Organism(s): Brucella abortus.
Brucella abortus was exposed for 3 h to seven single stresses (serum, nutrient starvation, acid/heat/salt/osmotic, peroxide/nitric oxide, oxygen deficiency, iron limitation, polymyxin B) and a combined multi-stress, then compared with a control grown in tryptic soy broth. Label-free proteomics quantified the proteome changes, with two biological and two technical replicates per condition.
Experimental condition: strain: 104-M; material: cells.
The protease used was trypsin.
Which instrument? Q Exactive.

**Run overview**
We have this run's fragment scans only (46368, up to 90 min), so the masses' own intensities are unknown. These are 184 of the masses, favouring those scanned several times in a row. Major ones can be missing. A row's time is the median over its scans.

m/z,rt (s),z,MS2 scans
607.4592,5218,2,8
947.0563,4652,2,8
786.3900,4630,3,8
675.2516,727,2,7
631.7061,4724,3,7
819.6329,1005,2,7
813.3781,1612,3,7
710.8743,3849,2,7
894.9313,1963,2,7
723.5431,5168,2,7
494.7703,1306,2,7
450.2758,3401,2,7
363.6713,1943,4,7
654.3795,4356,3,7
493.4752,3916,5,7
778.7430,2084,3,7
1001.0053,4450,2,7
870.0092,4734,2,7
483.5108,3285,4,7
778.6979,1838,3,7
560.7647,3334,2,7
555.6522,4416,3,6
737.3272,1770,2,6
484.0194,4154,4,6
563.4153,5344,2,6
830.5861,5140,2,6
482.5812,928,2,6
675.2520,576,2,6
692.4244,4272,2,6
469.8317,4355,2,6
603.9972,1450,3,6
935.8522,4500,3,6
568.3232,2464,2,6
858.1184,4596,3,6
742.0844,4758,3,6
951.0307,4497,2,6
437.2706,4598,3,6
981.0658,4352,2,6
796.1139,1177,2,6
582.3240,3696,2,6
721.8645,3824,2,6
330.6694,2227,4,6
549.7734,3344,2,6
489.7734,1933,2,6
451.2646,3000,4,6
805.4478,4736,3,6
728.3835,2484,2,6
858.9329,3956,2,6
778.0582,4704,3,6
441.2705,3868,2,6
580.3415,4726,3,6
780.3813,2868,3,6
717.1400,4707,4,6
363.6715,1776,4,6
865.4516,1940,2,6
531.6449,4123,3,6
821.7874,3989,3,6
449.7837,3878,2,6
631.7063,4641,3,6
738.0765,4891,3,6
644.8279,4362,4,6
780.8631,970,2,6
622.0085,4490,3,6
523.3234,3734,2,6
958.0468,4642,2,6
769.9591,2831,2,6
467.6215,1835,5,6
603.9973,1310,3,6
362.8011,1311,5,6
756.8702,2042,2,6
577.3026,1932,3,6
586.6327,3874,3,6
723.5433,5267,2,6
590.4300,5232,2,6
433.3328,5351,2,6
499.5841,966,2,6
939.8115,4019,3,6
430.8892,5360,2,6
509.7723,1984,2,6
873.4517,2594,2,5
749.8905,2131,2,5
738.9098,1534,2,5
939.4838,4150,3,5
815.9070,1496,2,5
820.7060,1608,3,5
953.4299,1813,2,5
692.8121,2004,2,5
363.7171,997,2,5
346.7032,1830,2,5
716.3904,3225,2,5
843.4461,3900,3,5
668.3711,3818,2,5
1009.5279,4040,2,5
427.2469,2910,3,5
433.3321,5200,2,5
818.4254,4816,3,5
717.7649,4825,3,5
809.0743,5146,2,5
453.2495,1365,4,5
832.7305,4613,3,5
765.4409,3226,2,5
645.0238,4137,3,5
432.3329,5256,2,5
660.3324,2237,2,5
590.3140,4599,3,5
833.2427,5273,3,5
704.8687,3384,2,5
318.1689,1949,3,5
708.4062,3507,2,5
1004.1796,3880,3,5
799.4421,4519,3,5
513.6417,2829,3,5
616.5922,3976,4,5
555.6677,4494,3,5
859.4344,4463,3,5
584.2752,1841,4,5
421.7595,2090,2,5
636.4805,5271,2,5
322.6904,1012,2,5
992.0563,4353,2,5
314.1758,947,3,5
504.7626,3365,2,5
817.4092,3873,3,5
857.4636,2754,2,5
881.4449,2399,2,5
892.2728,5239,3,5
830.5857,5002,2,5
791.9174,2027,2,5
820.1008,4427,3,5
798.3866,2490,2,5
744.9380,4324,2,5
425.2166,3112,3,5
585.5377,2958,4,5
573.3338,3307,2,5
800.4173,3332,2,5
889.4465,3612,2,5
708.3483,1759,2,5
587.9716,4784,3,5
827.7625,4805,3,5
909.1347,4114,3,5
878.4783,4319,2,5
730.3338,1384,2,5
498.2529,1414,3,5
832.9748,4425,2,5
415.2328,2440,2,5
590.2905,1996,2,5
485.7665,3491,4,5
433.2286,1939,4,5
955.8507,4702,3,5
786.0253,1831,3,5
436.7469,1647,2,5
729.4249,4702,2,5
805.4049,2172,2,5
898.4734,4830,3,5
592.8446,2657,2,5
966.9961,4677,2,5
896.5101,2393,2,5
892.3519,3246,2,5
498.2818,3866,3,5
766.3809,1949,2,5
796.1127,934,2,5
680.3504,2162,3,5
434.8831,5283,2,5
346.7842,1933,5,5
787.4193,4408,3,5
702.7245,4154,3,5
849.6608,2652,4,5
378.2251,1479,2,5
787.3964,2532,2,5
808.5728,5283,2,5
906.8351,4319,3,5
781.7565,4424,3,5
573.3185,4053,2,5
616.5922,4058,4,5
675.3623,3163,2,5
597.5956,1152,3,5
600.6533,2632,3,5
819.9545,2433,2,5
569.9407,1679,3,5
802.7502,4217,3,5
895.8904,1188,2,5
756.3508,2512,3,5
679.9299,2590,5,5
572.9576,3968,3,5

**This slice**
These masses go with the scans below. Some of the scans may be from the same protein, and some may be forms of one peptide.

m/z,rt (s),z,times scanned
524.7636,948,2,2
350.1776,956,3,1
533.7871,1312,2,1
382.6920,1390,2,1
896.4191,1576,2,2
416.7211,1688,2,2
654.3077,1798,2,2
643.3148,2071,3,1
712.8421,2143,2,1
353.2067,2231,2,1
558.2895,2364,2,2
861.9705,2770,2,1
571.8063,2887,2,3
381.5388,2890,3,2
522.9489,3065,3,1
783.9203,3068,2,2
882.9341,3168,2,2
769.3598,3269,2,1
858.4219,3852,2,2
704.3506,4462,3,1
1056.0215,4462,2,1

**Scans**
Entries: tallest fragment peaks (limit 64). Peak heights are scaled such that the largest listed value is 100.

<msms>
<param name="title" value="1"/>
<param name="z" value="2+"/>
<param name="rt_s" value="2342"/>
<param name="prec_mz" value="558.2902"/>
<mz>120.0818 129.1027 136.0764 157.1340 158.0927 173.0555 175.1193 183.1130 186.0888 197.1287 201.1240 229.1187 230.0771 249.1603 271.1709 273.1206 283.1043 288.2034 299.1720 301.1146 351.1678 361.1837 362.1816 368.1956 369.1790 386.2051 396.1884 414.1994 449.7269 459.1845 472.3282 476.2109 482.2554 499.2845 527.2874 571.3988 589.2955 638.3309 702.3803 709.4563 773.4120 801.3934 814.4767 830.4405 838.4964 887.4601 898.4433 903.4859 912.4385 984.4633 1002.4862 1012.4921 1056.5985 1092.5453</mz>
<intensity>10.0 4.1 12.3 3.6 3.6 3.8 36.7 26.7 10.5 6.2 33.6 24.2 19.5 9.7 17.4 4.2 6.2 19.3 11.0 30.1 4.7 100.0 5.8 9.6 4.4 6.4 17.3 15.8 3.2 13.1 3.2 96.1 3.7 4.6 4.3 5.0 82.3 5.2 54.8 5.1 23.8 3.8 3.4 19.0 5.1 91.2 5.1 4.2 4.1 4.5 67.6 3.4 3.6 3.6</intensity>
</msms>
Peak labels:
158.0927  y(1)-NH3
175.1193  y(1)
186.0888  int. AGG
201.1240  a(2)
229.1187  b(2)
273.1206  y(2)-NH3
299.1720  int. GIAG
527.2874  b(6)
589.2955  y(5)
830.4405  y(8)
887.4601  y(9)
Putative IDs:
1. VEGIAGGIEDR	tentative

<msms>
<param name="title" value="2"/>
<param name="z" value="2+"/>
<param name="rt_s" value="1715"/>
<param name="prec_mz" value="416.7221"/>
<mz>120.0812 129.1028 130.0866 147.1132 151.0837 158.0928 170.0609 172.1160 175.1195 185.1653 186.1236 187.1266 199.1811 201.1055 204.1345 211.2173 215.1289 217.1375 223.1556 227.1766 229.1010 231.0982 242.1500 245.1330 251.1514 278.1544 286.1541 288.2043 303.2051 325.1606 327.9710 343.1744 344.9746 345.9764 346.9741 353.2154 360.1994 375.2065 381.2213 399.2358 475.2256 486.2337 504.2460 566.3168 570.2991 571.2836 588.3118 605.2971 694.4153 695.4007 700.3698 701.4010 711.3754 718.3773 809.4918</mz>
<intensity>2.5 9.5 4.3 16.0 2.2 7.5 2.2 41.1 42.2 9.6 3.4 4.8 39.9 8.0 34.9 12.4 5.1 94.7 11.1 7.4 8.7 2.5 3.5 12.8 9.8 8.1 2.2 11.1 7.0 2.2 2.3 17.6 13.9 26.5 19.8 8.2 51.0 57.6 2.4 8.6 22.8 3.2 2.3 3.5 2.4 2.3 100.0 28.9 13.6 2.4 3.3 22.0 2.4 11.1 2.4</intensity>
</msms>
Peak labels:
158.0928  y(1)-NH3
175.1195  y(1)
199.1811  int. IL-CO
217.1375  a(2)
227.1766  int. IL
245.1330  b(2)
343.1744  y(3)-NH3
360.1994  y(3)
475.2256  y(4)
570.2991  y(5)-H2O
571.2836  y(5)-NH3
588.3118  y(5)
701.4010  y(6)
Putative IDs:
1. MILDQGR	confident

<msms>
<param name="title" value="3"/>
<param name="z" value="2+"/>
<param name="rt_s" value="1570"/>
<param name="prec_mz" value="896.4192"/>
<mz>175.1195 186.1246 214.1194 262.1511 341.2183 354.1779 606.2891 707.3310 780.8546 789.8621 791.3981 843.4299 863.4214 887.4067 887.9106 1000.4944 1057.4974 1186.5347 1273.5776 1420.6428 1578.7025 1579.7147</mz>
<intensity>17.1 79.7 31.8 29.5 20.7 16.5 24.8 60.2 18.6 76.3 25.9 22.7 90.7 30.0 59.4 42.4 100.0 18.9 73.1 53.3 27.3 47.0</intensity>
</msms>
Peak labels:
175.1195  y(1)
186.1246  a(2)
214.1194  b(2)
262.1511  y(2)
354.1779  b(4)-H2O
606.2891  b(6)
707.3310  y(6)
780.8546  y(15)-H2O^2+
789.8621  y(15)^2+
863.4214  y(8)
887.4067  p-H2O^2+
887.9106  p-NH3^2+
1000.4944  y(9)
1057.4974  y(10)
1186.5347  b(12)
1273.5776  y(12)
1420.6428  y(13)
1578.7025  y(15)
1579.7147  y(15) M+1
Putative IDs:
1. NVGTFSEGHGVTTNESR	confident

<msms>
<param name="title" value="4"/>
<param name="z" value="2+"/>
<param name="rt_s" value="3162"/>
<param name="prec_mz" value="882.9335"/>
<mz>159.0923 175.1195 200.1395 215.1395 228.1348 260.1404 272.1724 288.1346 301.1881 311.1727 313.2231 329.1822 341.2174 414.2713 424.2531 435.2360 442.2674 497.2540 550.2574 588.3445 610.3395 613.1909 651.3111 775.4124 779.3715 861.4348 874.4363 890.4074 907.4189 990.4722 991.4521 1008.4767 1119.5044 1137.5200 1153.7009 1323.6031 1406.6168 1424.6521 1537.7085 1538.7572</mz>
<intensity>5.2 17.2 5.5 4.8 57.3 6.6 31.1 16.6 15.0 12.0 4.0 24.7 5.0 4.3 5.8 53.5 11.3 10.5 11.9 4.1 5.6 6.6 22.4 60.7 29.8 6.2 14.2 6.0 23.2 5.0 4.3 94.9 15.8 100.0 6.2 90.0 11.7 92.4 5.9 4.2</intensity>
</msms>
Peak labels:
159.0923  imm. W
175.1195  y(1)
200.1395  a(3)
215.1395  int. IT
228.1348  b(3)
260.1404  int. TW-CO
272.1724  y(2)
288.1346  int. TW
313.2231  a(4)
341.2174  b(4)
414.2713  a(5)
424.2531  b(5)-H2O
435.2360  y(3)
442.2674  b(5)
550.2574  y(4)
610.3395  b(6)-H2O
651.3111  y(5)
779.3715  y(6)
890.4074  y(7)-NH3
990.4722  y(8)-H2O
991.4521  y(8)-NH3
1008.4767  y(8)
1119.5044  y(9)-H2O
1137.5200  y(9)
1323.6031  y(10)
1424.6521  y(11)
Putative IDs:
1. GGIITWETQQTDYPR	confident

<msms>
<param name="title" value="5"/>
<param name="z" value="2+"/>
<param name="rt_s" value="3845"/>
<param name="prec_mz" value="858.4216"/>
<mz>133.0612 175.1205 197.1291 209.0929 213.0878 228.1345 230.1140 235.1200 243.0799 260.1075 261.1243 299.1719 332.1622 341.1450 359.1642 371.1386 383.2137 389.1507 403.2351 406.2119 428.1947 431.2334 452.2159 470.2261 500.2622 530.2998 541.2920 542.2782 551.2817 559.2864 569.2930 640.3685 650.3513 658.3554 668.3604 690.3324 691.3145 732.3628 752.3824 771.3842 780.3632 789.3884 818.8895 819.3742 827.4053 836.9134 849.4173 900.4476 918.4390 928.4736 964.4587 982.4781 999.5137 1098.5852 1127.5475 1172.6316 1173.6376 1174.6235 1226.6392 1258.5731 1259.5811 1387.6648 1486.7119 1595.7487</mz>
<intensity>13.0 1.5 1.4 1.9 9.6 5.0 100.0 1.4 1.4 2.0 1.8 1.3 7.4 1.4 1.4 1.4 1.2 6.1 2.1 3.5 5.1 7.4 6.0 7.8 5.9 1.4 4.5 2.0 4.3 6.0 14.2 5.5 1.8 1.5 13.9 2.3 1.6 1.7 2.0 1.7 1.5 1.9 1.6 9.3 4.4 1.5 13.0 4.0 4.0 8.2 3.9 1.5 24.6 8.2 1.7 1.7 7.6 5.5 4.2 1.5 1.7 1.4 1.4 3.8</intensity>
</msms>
Peak labels: nothing assigned
Putative IDs: unknown

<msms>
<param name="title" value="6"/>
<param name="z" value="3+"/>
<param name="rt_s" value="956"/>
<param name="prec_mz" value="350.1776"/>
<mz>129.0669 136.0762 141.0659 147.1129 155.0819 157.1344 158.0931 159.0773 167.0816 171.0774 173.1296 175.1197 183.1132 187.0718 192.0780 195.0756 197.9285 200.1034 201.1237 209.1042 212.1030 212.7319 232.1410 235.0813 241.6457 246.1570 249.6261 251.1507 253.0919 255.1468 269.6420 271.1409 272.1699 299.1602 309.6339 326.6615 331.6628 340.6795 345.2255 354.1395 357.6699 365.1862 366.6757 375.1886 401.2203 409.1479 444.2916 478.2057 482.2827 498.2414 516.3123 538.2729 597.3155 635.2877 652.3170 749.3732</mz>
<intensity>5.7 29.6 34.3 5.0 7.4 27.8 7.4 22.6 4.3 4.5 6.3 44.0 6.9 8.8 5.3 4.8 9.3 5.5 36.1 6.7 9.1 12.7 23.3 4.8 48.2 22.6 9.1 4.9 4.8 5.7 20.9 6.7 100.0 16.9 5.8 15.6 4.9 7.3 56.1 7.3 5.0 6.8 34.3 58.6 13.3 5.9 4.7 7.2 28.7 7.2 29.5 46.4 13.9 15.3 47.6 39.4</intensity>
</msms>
Peak labels:
158.0931  y(1)-NH3
159.0773  a(2)
175.1197  y(1)
187.0718  b(2)
212.1030  int. PN
255.1468  y(2)-NH3
269.6420  y(4)^2+
272.1699  y(2)
326.6615  y(5)^2+
366.6757  y(6)-NH3^2+
375.1886  y(6)^2+
401.2203  y(3)
478.2057  int. PNHE
538.2729  y(4)
635.2877  y(5)-NH3
652.3170  y(5)
749.3732  y(6)
Putative IDs:
1. ADLPNHEPR	confident

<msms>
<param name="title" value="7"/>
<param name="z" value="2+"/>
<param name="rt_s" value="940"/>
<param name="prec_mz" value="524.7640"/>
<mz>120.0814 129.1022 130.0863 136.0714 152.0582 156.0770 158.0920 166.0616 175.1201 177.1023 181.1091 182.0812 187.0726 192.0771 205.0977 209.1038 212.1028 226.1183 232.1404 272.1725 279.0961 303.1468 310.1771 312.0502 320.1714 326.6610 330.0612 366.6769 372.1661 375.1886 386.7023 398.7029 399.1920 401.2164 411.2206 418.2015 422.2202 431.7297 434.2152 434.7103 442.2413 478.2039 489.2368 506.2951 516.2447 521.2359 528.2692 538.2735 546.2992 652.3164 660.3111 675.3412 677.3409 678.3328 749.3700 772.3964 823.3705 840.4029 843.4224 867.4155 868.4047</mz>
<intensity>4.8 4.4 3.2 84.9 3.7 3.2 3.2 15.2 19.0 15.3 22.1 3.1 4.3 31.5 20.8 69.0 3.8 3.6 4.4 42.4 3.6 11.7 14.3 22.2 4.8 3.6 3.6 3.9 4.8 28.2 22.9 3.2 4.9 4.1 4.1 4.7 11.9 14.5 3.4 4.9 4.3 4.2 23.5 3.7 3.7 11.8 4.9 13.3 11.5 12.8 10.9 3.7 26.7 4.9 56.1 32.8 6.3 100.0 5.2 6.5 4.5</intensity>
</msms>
The same neutral mass as scan 6, at another charge and at about the same time. The peaks in common include that scan's y(1), y(2), y(3), y(4), y(5), y(5)^2+, y(6) and y(6)^2+.
Peak labels:
158.0920  y(1)-NH3
175.1201  y(1)
187.0726  b(2)
272.1725  y(2)
326.6610  y(5)^2+
366.6769  y(6)-NH3^2+
375.1886  y(6)^2+
401.2164  y(3)
431.7297  y(7)^2+
478.2039  int. PNHE
489.2368  y(8)^2+
516.2447  p-NH3^2+
538.2735  y(4)
652.3164  y(5)
749.3700  y(6)
Putative IDs:
1. ADLPNHEPR	confident

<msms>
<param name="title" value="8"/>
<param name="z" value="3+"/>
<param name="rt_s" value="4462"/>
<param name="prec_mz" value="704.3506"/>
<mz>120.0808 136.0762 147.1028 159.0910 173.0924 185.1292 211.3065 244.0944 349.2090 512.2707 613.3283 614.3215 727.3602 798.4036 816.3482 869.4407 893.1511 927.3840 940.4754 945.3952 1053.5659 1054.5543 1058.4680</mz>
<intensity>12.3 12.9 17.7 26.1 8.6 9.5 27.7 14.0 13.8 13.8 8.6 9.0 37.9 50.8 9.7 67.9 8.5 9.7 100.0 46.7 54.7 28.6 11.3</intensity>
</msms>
Peak labels:
136.0762  imm. Y
159.0910  imm. W
173.0924  b(2)
185.1292  int. IA
244.0944  int. NE
349.2090  y(3)
512.2707  y(4)
613.3283  y(5)
727.3602  y(6)
798.4036  y(7)
816.3482  b(7)
869.4407  y(8)
927.3840  b(8)-H2O
940.4754  y(9)
945.3952  b(8)
1053.5659  y(10)
1058.4680  b(9)
Putative IDs:
1. ATWDEVNEIIAAANTYTTK	confident

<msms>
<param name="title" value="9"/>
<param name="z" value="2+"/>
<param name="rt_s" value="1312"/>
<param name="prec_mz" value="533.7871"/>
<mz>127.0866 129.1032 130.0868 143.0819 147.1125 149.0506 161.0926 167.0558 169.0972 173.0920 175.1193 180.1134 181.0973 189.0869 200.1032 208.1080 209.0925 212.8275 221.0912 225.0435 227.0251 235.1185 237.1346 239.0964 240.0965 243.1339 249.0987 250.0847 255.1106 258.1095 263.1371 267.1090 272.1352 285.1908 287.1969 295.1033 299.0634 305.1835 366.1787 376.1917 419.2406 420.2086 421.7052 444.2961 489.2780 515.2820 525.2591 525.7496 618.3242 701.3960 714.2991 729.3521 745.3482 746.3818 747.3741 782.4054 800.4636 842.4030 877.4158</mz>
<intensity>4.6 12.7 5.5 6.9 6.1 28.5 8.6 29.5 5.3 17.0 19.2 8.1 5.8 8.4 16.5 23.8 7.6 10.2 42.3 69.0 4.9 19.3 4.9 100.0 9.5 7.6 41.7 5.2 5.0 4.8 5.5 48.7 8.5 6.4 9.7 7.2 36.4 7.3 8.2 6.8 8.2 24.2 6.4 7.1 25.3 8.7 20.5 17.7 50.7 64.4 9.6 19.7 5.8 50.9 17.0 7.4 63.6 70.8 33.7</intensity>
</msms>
Peak labels:
175.1193  y(1)
240.0965  int. GAE-H2O
249.0987  b(2)-H2O
258.1095  int. GAE
267.1090  b(2)
366.1787  b(3)
444.2961  y(4)
701.3960  y(7)
800.4636  y(8)
Putative IDs:
1. EHVGAEGIVR	fairly confident
Likely co-fragmented peptide: STMQELNSR [z=2] - b(2) 189.0869, y(3) 376.1917, y(4) 489.2780, y(5) 618.3242, y(6) 746.3818, y(7) 877.4158

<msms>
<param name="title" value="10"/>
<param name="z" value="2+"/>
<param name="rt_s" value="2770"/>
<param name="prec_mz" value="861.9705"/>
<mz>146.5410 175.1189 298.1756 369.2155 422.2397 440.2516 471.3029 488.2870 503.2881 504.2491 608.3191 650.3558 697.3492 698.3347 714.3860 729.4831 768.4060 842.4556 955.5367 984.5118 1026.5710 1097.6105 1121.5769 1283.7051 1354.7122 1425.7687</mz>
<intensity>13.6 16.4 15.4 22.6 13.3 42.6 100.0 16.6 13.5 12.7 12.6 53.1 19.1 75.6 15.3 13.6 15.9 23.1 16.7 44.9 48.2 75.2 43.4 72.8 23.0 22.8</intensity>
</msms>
Peak labels:
175.1189  y(1)
298.1756  b(3)
369.2155  b(4)
422.2397  b(5)-H2O
440.2516  b(5)
471.3029  y(4)
608.3191  b(6)-H2O
697.3492  y(6)-NH3
714.3860  y(6)
768.4060  b(8)
842.4556  y(7)
955.5367  y(8)
1026.5710  y(9)
1097.6105  y(10)
1283.7051  y(11)
1354.7122  y(12)
1425.7687  y(13)
Putative IDs:
1. TPVAAWAAIQQDPAKR	confident

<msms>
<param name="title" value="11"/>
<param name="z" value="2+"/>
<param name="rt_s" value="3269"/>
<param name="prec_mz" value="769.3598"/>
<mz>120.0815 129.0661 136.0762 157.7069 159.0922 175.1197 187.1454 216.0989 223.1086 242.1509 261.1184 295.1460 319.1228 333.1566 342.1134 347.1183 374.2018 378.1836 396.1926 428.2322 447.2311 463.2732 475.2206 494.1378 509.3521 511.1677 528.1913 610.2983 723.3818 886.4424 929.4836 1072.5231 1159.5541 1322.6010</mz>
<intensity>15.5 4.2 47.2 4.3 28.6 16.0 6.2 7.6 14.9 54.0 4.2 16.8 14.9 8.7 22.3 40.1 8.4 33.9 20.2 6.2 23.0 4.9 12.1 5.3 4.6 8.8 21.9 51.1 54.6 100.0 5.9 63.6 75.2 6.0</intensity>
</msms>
Peak labels:
129.0661  b(2)
136.0762  imm. Y
159.0922  imm. W
175.1197  y(1)
216.0989  b(3)
447.2311  y(4)
610.2983  y(5)
723.3818  y(6)
886.4424  y(7)
1072.5231  y(8)
1159.5541  y(9)
Putative IDs:
1. GASYSWYIYSANR	confident

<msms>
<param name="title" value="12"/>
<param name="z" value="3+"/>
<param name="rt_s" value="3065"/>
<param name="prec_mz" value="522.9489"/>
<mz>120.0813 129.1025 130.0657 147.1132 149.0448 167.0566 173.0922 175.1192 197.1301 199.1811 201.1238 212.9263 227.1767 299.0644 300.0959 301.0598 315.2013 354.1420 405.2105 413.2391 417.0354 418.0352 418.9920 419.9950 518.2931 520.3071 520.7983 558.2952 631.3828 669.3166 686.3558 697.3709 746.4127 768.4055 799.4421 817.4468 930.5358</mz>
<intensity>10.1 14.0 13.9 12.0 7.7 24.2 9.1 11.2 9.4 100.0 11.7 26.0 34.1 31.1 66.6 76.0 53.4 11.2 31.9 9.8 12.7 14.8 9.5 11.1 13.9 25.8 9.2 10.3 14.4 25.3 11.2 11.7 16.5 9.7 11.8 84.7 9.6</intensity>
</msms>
Against scan 10, the neutral mass is about 156.10 Da lighter. Recurring here: that scan's b(8). Moved by the same mass: that scan's y(4) to 315.2013 (y(3) here), y(6) to 558.2952 (y(5) here), y(7) to 686.3558 (y(6) here), y(8) to 799.4421 (y(7) here).
Peak labels:
129.1025  y(1)-H2O
147.1132  y(1)
201.1238  y(2)-NH3
315.2013  y(3)
558.2952  y(5)
669.3166  y(6)-NH3
686.3558  y(6)
697.3709  b(7)
768.4055  b(8)
799.4421  y(7)
Putative IDs:
1. TPVAAWAAIQQDPAK	fairly confident
Likely co-fragmented peptide: LLADLISGNK [z=2] - b(2) 227.1767, y(4) 405.2105, b(4) 413.2391, y(5) 518.2931, y(6) 631.3828, y(7) 746.4127, y(8) 817.4468, y(9) 930.5358

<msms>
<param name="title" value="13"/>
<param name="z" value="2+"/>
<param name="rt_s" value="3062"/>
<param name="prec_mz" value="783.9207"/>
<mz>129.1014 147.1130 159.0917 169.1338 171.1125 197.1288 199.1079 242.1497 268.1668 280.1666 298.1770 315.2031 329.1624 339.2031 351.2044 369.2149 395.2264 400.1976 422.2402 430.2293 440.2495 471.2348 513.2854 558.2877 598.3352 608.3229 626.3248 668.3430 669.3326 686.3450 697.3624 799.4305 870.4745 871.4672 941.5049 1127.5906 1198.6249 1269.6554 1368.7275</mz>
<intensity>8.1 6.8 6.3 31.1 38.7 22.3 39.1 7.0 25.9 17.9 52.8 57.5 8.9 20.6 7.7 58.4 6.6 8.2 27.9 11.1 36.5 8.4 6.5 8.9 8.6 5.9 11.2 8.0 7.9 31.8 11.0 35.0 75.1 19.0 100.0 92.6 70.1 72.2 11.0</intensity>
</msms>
Same neutral mass as scan 12, in a different charge state and at about the same time. Recurring here: scan 12's b(7), y(1), y(3), y(5), y(6) and y(7).
Peak labels:
129.1014  y(1)-H2O
147.1130  y(1)
159.0917  imm. W
169.1338  int. PV-CO
171.1125  a(2)
197.1288  int. PV
199.1079  b(2)
242.1497  int. IQ
268.1668  int. PVA
280.1666  b(3)-H2O
298.1770  b(3)
315.2031  y(3)
329.1624  int. AAW
339.2031  int. PVAA
351.2044  b(4)-H2O
369.2149  b(4)
400.1976  int. AAWA
422.2402  b(5)-H2O
430.2293  y(4)
440.2495  b(5)
558.2877  y(5)
598.3352  a(6)
608.3229  b(6)-H2O
626.3248  b(6)
668.3430  y(6)-H2O
686.3450  y(6)
697.3624  b(7)
799.4305  y(7)
870.4745  y(8)
941.5049  y(9)
1127.5906  y(10)
1198.6249  y(11)
1269.6554  y(12)
1368.7275  y(13)
Putative IDs:
1. TPVAAWAAIQQDPAK	confident

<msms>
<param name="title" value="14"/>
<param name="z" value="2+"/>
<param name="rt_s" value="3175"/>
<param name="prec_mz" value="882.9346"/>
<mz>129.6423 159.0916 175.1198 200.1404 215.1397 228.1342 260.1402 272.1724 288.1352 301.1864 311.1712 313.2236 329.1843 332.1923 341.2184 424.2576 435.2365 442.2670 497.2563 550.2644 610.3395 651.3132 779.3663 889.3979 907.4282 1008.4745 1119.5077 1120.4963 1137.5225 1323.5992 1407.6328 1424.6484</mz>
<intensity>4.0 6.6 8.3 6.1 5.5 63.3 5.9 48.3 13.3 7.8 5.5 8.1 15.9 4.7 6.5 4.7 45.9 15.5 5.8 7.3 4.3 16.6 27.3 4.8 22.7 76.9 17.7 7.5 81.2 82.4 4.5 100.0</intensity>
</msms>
The same precursor as scan 4 and at about the same time. Recurring here: that scan's y(3), y(4), y(5), y(6), y(8), y(9), y(10) and y(11).
Peak labels:
159.0916  imm. W
175.1198  y(1)
200.1404  a(3)
215.1397  int. IT
228.1342  b(3)
260.1402  int. TW-CO
272.1724  y(2)
288.1352  int. TW
313.2236  a(4)
341.2184  b(4)
424.2576  b(5)-H2O
435.2365  y(3)
442.2670  b(5)
550.2644  y(4)
610.3395  b(6)-H2O
651.3132  y(5)
779.3663  y(6)
907.4282  y(7)
1008.4745  y(8)
1119.5077  y(9)-H2O
1120.4963  y(9)-NH3
1137.5225  y(9)
1323.5992  y(10)
1407.6328  y(11)-NH3
1424.6484  y(11)
Putative IDs:
1. GGIITWETQQTDYPR	confident

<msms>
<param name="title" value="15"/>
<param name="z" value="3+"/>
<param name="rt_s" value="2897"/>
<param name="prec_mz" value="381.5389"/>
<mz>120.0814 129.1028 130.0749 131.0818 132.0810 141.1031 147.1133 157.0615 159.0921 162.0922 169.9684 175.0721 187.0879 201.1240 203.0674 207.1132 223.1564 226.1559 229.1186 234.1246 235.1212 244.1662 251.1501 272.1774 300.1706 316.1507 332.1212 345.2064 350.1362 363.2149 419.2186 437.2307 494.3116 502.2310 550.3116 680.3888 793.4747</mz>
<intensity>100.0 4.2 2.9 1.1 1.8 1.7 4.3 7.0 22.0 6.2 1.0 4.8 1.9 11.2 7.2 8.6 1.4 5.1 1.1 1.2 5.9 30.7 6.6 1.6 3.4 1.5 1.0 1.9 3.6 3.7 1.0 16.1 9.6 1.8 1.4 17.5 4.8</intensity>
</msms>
Peak labels:
120.0814  imm. F
129.1028  y(1)-H2O
147.1133  y(1)
159.0921  imm. W
175.0721  int. SD-CO
201.1240  int. DL-CO
203.0674  int. SD
207.1132  a(2)
223.1564  int. LH-CO
226.1559  y(2)-H2O
229.1186  int. DL
235.1212  int. HP
244.1662  y(2)
251.1501  int. LH
272.1774  int. LW-CO
300.1706  int. LW
316.1507  int. SDL
332.1212  b(3)-H2O
350.1362  b(3)
363.2149  y(3)-H2O
437.2307  int. WLH
494.3116  y(4)
502.2310  int. SDLW
550.3116  int. LWLH
680.3888  y(5)
793.4747  y(6)
Putative IDs:
1. FSDLWLHPK	confident

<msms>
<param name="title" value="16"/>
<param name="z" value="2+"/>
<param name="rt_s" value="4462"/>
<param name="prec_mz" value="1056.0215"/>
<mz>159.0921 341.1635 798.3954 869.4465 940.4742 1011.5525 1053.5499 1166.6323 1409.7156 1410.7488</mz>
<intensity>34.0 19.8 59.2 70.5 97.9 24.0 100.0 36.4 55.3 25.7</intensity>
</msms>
The same neutral mass as scan 8, at another charge and at about the same time. The peaks in common include that scan's y(7), y(9) and y(10).
Peak labels:
159.0921  imm. W
341.1635  b(3)-H2O
798.3954  y(7)
940.4742  y(9)
1053.5499  y(10)
1166.6323  y(11)
1409.7156  y(13)
Putative IDs:
1. ATWDEVNEIIAAANTYTTK	fairly confident

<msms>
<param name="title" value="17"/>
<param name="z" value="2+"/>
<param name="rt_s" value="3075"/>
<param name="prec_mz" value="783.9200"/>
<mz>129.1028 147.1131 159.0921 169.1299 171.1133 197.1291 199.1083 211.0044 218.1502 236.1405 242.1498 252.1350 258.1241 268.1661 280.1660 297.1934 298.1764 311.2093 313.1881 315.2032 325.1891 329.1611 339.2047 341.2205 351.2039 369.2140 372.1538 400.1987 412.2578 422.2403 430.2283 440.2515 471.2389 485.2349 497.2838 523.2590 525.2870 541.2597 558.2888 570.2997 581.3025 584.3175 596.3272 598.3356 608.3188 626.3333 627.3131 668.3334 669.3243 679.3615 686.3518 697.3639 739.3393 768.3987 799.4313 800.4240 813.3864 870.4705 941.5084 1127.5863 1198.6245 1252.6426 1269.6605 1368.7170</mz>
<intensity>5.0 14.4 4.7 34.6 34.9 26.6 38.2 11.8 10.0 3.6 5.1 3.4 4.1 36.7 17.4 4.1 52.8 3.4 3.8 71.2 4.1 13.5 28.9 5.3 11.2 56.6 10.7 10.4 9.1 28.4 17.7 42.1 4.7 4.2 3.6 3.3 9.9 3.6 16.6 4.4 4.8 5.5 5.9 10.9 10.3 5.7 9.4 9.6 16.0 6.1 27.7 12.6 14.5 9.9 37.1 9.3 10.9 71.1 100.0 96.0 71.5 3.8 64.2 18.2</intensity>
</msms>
The same neutral mass as scan 12, at another charge and at about the same time. Shared peaks include that scan's b(7), b(8), y(1), y(3), y(5), y(6) and y(7).
Peak labels:
129.1028  y(1)-H2O
147.1131  y(1)
159.0921  imm. W
171.1133  a(2)
197.1291  int. PV
199.1083  b(2)
218.1502  y(2)
242.1498  int. IQ
258.1241  int. AW
268.1661  int. PVA
280.1660  b(3)-H2O
297.1934  y(3)-H2O
298.1764  b(3)
313.1881  int. AIQ
315.2032  y(3)
329.1611  int. AAW
339.2047  int. PVAA
341.2205  a(4)
351.2039  b(4)-H2O
369.2140  b(4)
372.1538  int. QQD
400.1987  int. AAWA
412.2578  a(5)
422.2403  b(5)-H2O
430.2283  y(4)
440.2515  b(5)
485.2349  int. IQQD
541.2597  y(5)-NH3
558.2888  y(5)
598.3356  a(6)
608.3188  b(6)-H2O
626.3333  b(6)
668.3334  y(6)-H2O
669.3243  y(6)-NH3
679.3615  b(7)-H2O
686.3518  y(6)
697.3639  b(7)
768.3987  b(8)
799.4313  y(7)
870.4705  y(8)
941.5084  y(9)
1127.5863  y(10)
1198.6245  y(11)
1252.6426  b(12)
1269.6605  y(12)
1368.7170  y(13)
Putative IDs:
1. TPVAAWAAIQQDPAK	confident

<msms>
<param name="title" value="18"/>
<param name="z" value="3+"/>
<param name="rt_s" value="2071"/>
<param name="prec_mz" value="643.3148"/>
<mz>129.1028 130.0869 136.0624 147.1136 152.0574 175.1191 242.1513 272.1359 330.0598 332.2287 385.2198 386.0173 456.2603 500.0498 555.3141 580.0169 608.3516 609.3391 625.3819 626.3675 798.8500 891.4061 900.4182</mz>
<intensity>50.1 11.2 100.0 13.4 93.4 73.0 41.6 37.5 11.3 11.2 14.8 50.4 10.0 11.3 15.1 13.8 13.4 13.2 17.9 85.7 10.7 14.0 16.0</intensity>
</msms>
Peak labels: nothing assigned
Putative IDs: none found

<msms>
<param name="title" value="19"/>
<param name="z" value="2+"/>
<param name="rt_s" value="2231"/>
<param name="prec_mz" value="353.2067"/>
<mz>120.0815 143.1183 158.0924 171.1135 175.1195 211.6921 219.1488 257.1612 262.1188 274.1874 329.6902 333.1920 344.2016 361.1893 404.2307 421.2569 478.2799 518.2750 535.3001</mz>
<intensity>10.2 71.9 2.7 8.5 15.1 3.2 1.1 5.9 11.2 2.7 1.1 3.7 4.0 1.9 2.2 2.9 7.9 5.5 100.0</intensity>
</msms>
Peak labels:
120.0815  imm. F
143.1183  a(2)
158.0924  y(1)-NH3
171.1135  b(2)
175.1195  y(1)
257.1612  y(2)-NH3
262.1188  int. GGF
274.1874  y(2)
344.2016  p-H2O^2+
361.1893  int. GGFV
404.2307  y(3)-NH3
421.2569  y(3)
478.2799  y(4)
518.2750  y(5)-NH3
535.3001  y(5)
Putative IDs:
1. GLGGFVR	confident

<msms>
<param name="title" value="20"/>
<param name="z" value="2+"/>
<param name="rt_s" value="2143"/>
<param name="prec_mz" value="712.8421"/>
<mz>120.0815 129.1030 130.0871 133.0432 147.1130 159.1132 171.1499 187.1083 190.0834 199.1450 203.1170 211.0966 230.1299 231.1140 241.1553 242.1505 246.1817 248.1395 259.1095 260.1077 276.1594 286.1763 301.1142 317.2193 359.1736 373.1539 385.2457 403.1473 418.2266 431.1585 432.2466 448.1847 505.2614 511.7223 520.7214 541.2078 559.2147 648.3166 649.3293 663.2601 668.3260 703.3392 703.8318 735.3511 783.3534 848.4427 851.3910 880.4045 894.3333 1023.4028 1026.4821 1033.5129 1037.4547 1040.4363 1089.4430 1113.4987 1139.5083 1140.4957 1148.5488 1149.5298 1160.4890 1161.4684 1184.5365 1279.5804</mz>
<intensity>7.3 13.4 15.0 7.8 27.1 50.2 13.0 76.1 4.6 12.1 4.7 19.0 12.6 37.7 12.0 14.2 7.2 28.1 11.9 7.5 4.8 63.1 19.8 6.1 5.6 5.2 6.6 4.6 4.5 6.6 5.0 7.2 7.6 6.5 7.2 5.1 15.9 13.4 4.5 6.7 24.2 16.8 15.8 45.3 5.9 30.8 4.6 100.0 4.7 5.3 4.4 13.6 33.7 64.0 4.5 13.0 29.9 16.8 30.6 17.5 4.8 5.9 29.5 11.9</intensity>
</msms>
Peak labels:
129.1030  y(1)-H2O
130.0871  y(1)-NH3
133.0432  imm. C(cam)
147.1130  y(1)
159.1132  a(2)
171.1499  int. VV-CO
187.1083  b(2)
199.1450  int. VV
260.1077  int. VC(+57.02)
286.1763  b(3)
359.1736  int. VVC(+57.02)
385.2457  b(4)
418.2266  y(4)
505.2614  y(5)
520.7214  y(9)^2+
663.2601  int. PDYSEA
668.3260  y(6)
703.8318  p-H2O^2+
783.3534  y(7)
880.4045  y(8)
1023.4028  y(9)-NH3
1040.4363  y(9)
1139.5083  y(10)
Putative IDs:
1. SVVVC(+57.02)PDYSEAAK	confident

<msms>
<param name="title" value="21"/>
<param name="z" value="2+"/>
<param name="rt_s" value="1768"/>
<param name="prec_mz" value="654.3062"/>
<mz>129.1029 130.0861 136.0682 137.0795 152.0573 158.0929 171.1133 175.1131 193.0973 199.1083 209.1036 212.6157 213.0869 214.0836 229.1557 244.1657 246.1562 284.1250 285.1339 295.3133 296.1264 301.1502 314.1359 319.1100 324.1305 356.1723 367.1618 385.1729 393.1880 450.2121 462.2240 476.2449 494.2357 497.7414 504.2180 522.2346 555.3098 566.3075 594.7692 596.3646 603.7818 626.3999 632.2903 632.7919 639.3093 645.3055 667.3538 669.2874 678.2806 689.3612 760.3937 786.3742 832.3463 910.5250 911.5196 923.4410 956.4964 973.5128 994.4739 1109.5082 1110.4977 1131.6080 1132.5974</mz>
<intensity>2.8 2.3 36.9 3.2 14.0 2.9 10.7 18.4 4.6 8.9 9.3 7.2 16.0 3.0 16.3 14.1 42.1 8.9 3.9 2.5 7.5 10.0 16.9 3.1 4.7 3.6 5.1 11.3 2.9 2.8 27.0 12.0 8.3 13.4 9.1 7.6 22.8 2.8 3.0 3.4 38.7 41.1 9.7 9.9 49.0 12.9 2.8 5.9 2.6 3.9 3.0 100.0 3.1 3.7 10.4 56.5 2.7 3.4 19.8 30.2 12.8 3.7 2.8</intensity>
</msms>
Peak labels:
158.0929  y(1)-NH3
171.1133  a(2)
199.1083  b(2)
209.1036  int. AH
213.0869  int. PD
246.1562  y(2)
284.1250  int. PDA
285.1339  int. HF
296.1264  b(3)-H2O
314.1359  b(3)
324.1305  int. DAH
356.1723  int. AHF
367.1618  b(4)-H2O
385.1729  b(4)
462.2240  y(7)^2+
476.2449  y(4)
494.2357  a(5)
497.7414  y(8)^2+
504.2180  b(5)-H2O
522.2346  b(5)
594.7692  y(10)-H2O^2+
603.7818  y(10)^2+
639.3093  y(5)
645.3055  p-H2O^2+
786.3742  y(6)
923.4410  y(7)
994.4739  y(8)
1109.5082  y(9)
Putative IDs:
1. TPDAHFYTEAR	confident

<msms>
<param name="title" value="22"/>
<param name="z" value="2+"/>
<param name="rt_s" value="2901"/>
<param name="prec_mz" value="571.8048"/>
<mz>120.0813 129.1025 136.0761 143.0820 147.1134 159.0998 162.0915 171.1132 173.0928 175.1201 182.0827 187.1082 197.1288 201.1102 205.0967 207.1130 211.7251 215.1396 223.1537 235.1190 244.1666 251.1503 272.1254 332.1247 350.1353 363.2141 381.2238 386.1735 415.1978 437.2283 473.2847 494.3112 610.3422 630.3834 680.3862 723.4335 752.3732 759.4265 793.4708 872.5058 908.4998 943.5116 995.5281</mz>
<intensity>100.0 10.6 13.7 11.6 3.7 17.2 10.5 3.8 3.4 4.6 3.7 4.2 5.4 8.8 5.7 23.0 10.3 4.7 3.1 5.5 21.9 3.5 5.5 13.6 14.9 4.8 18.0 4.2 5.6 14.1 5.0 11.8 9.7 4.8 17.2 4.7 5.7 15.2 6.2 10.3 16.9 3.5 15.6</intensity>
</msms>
Same neutral mass as scan 15, in a different charge state and at about the same time. The peaks in common include scan 15's b(3), y(1), y(2), y(4), y(5) and y(6).
Peak labels:
120.0813  imm. F
129.1025  y(1)-H2O
147.1134  y(1)
207.1130  a(2)
223.1537  int. LH-CO
235.1190  int. HP
244.1666  y(2)
251.1503  int. LH
332.1247  b(3)-H2O
350.1353  b(3)
363.2141  y(3)-H2O
381.2238  y(3)
415.1978  int. DLW
437.2283  int. WLH
494.3112  y(4)
680.3862  y(5)
793.4708  y(6)
908.4998  y(7)
995.5281  y(8)
Putative IDs:
1. FSDLWLHPK	confident

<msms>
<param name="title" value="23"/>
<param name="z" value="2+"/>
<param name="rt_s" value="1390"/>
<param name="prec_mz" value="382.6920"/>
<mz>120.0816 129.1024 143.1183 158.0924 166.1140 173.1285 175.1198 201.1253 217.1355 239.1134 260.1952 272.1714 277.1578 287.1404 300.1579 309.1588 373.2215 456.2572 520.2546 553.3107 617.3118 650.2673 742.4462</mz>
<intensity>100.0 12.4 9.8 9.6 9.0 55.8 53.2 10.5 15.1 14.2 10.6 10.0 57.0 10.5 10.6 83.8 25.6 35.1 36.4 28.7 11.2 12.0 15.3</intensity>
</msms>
Peak labels: nothing assigned
Putative IDs: none found

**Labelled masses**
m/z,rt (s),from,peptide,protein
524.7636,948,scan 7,ADLPNHEPR,narG
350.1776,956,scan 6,ADLPNHEPR,narG
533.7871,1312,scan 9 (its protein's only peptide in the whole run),EHVGAEGIVR,Uncharacterized protein (Q57B59) (rests on one peptide)
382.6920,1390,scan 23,no label,-
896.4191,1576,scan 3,NVGTFSEGHGVTTNESR,narG
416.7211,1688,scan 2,MILDQGR,ftsE
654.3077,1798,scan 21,TPDAHFYTEAR,narG
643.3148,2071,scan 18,no label,-
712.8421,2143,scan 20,SVVVC(+57.02)PDYSEAAK,narG
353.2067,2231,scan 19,GLGGFVR,narG
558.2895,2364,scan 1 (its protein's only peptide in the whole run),VEGIAGGIEDR (only a guess),"HlyD family secretion protein (Q578N8), if the peptide is right (rests on one peptide)"
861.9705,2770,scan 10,TPVAAWAAIQQDPAKR,narG
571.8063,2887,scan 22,FSDLWLHPK,narG
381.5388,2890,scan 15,FSDLWLHPK,narG
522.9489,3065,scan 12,TPVAAWAAIQQDPAK,narG
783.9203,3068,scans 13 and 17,TPVAAWAAIQQDPAK,narG
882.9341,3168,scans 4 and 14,GGIITWETQQTDYPR,narG
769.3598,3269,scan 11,GASYSWYIYSANR,narG
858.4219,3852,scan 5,no label,-
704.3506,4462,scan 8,ATWDEVNEIIAAANTYTTK,narG
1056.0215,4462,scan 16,ATWDEVNEIIAAANTYTTK,narG

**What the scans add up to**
- Scans 3, 4, 6, 7, 8, 10, 11, 12, 13, 14, 15, 16, 17, 19, 20, 21 and 22: 11 peptides of nitrate reductase (quinone) (narG, Q577B4). These scans cover residues 15-31, 67-81, 84-92, 97-109, 131-146, 154-179, 262-272 and 278-299 of its 1244 residues.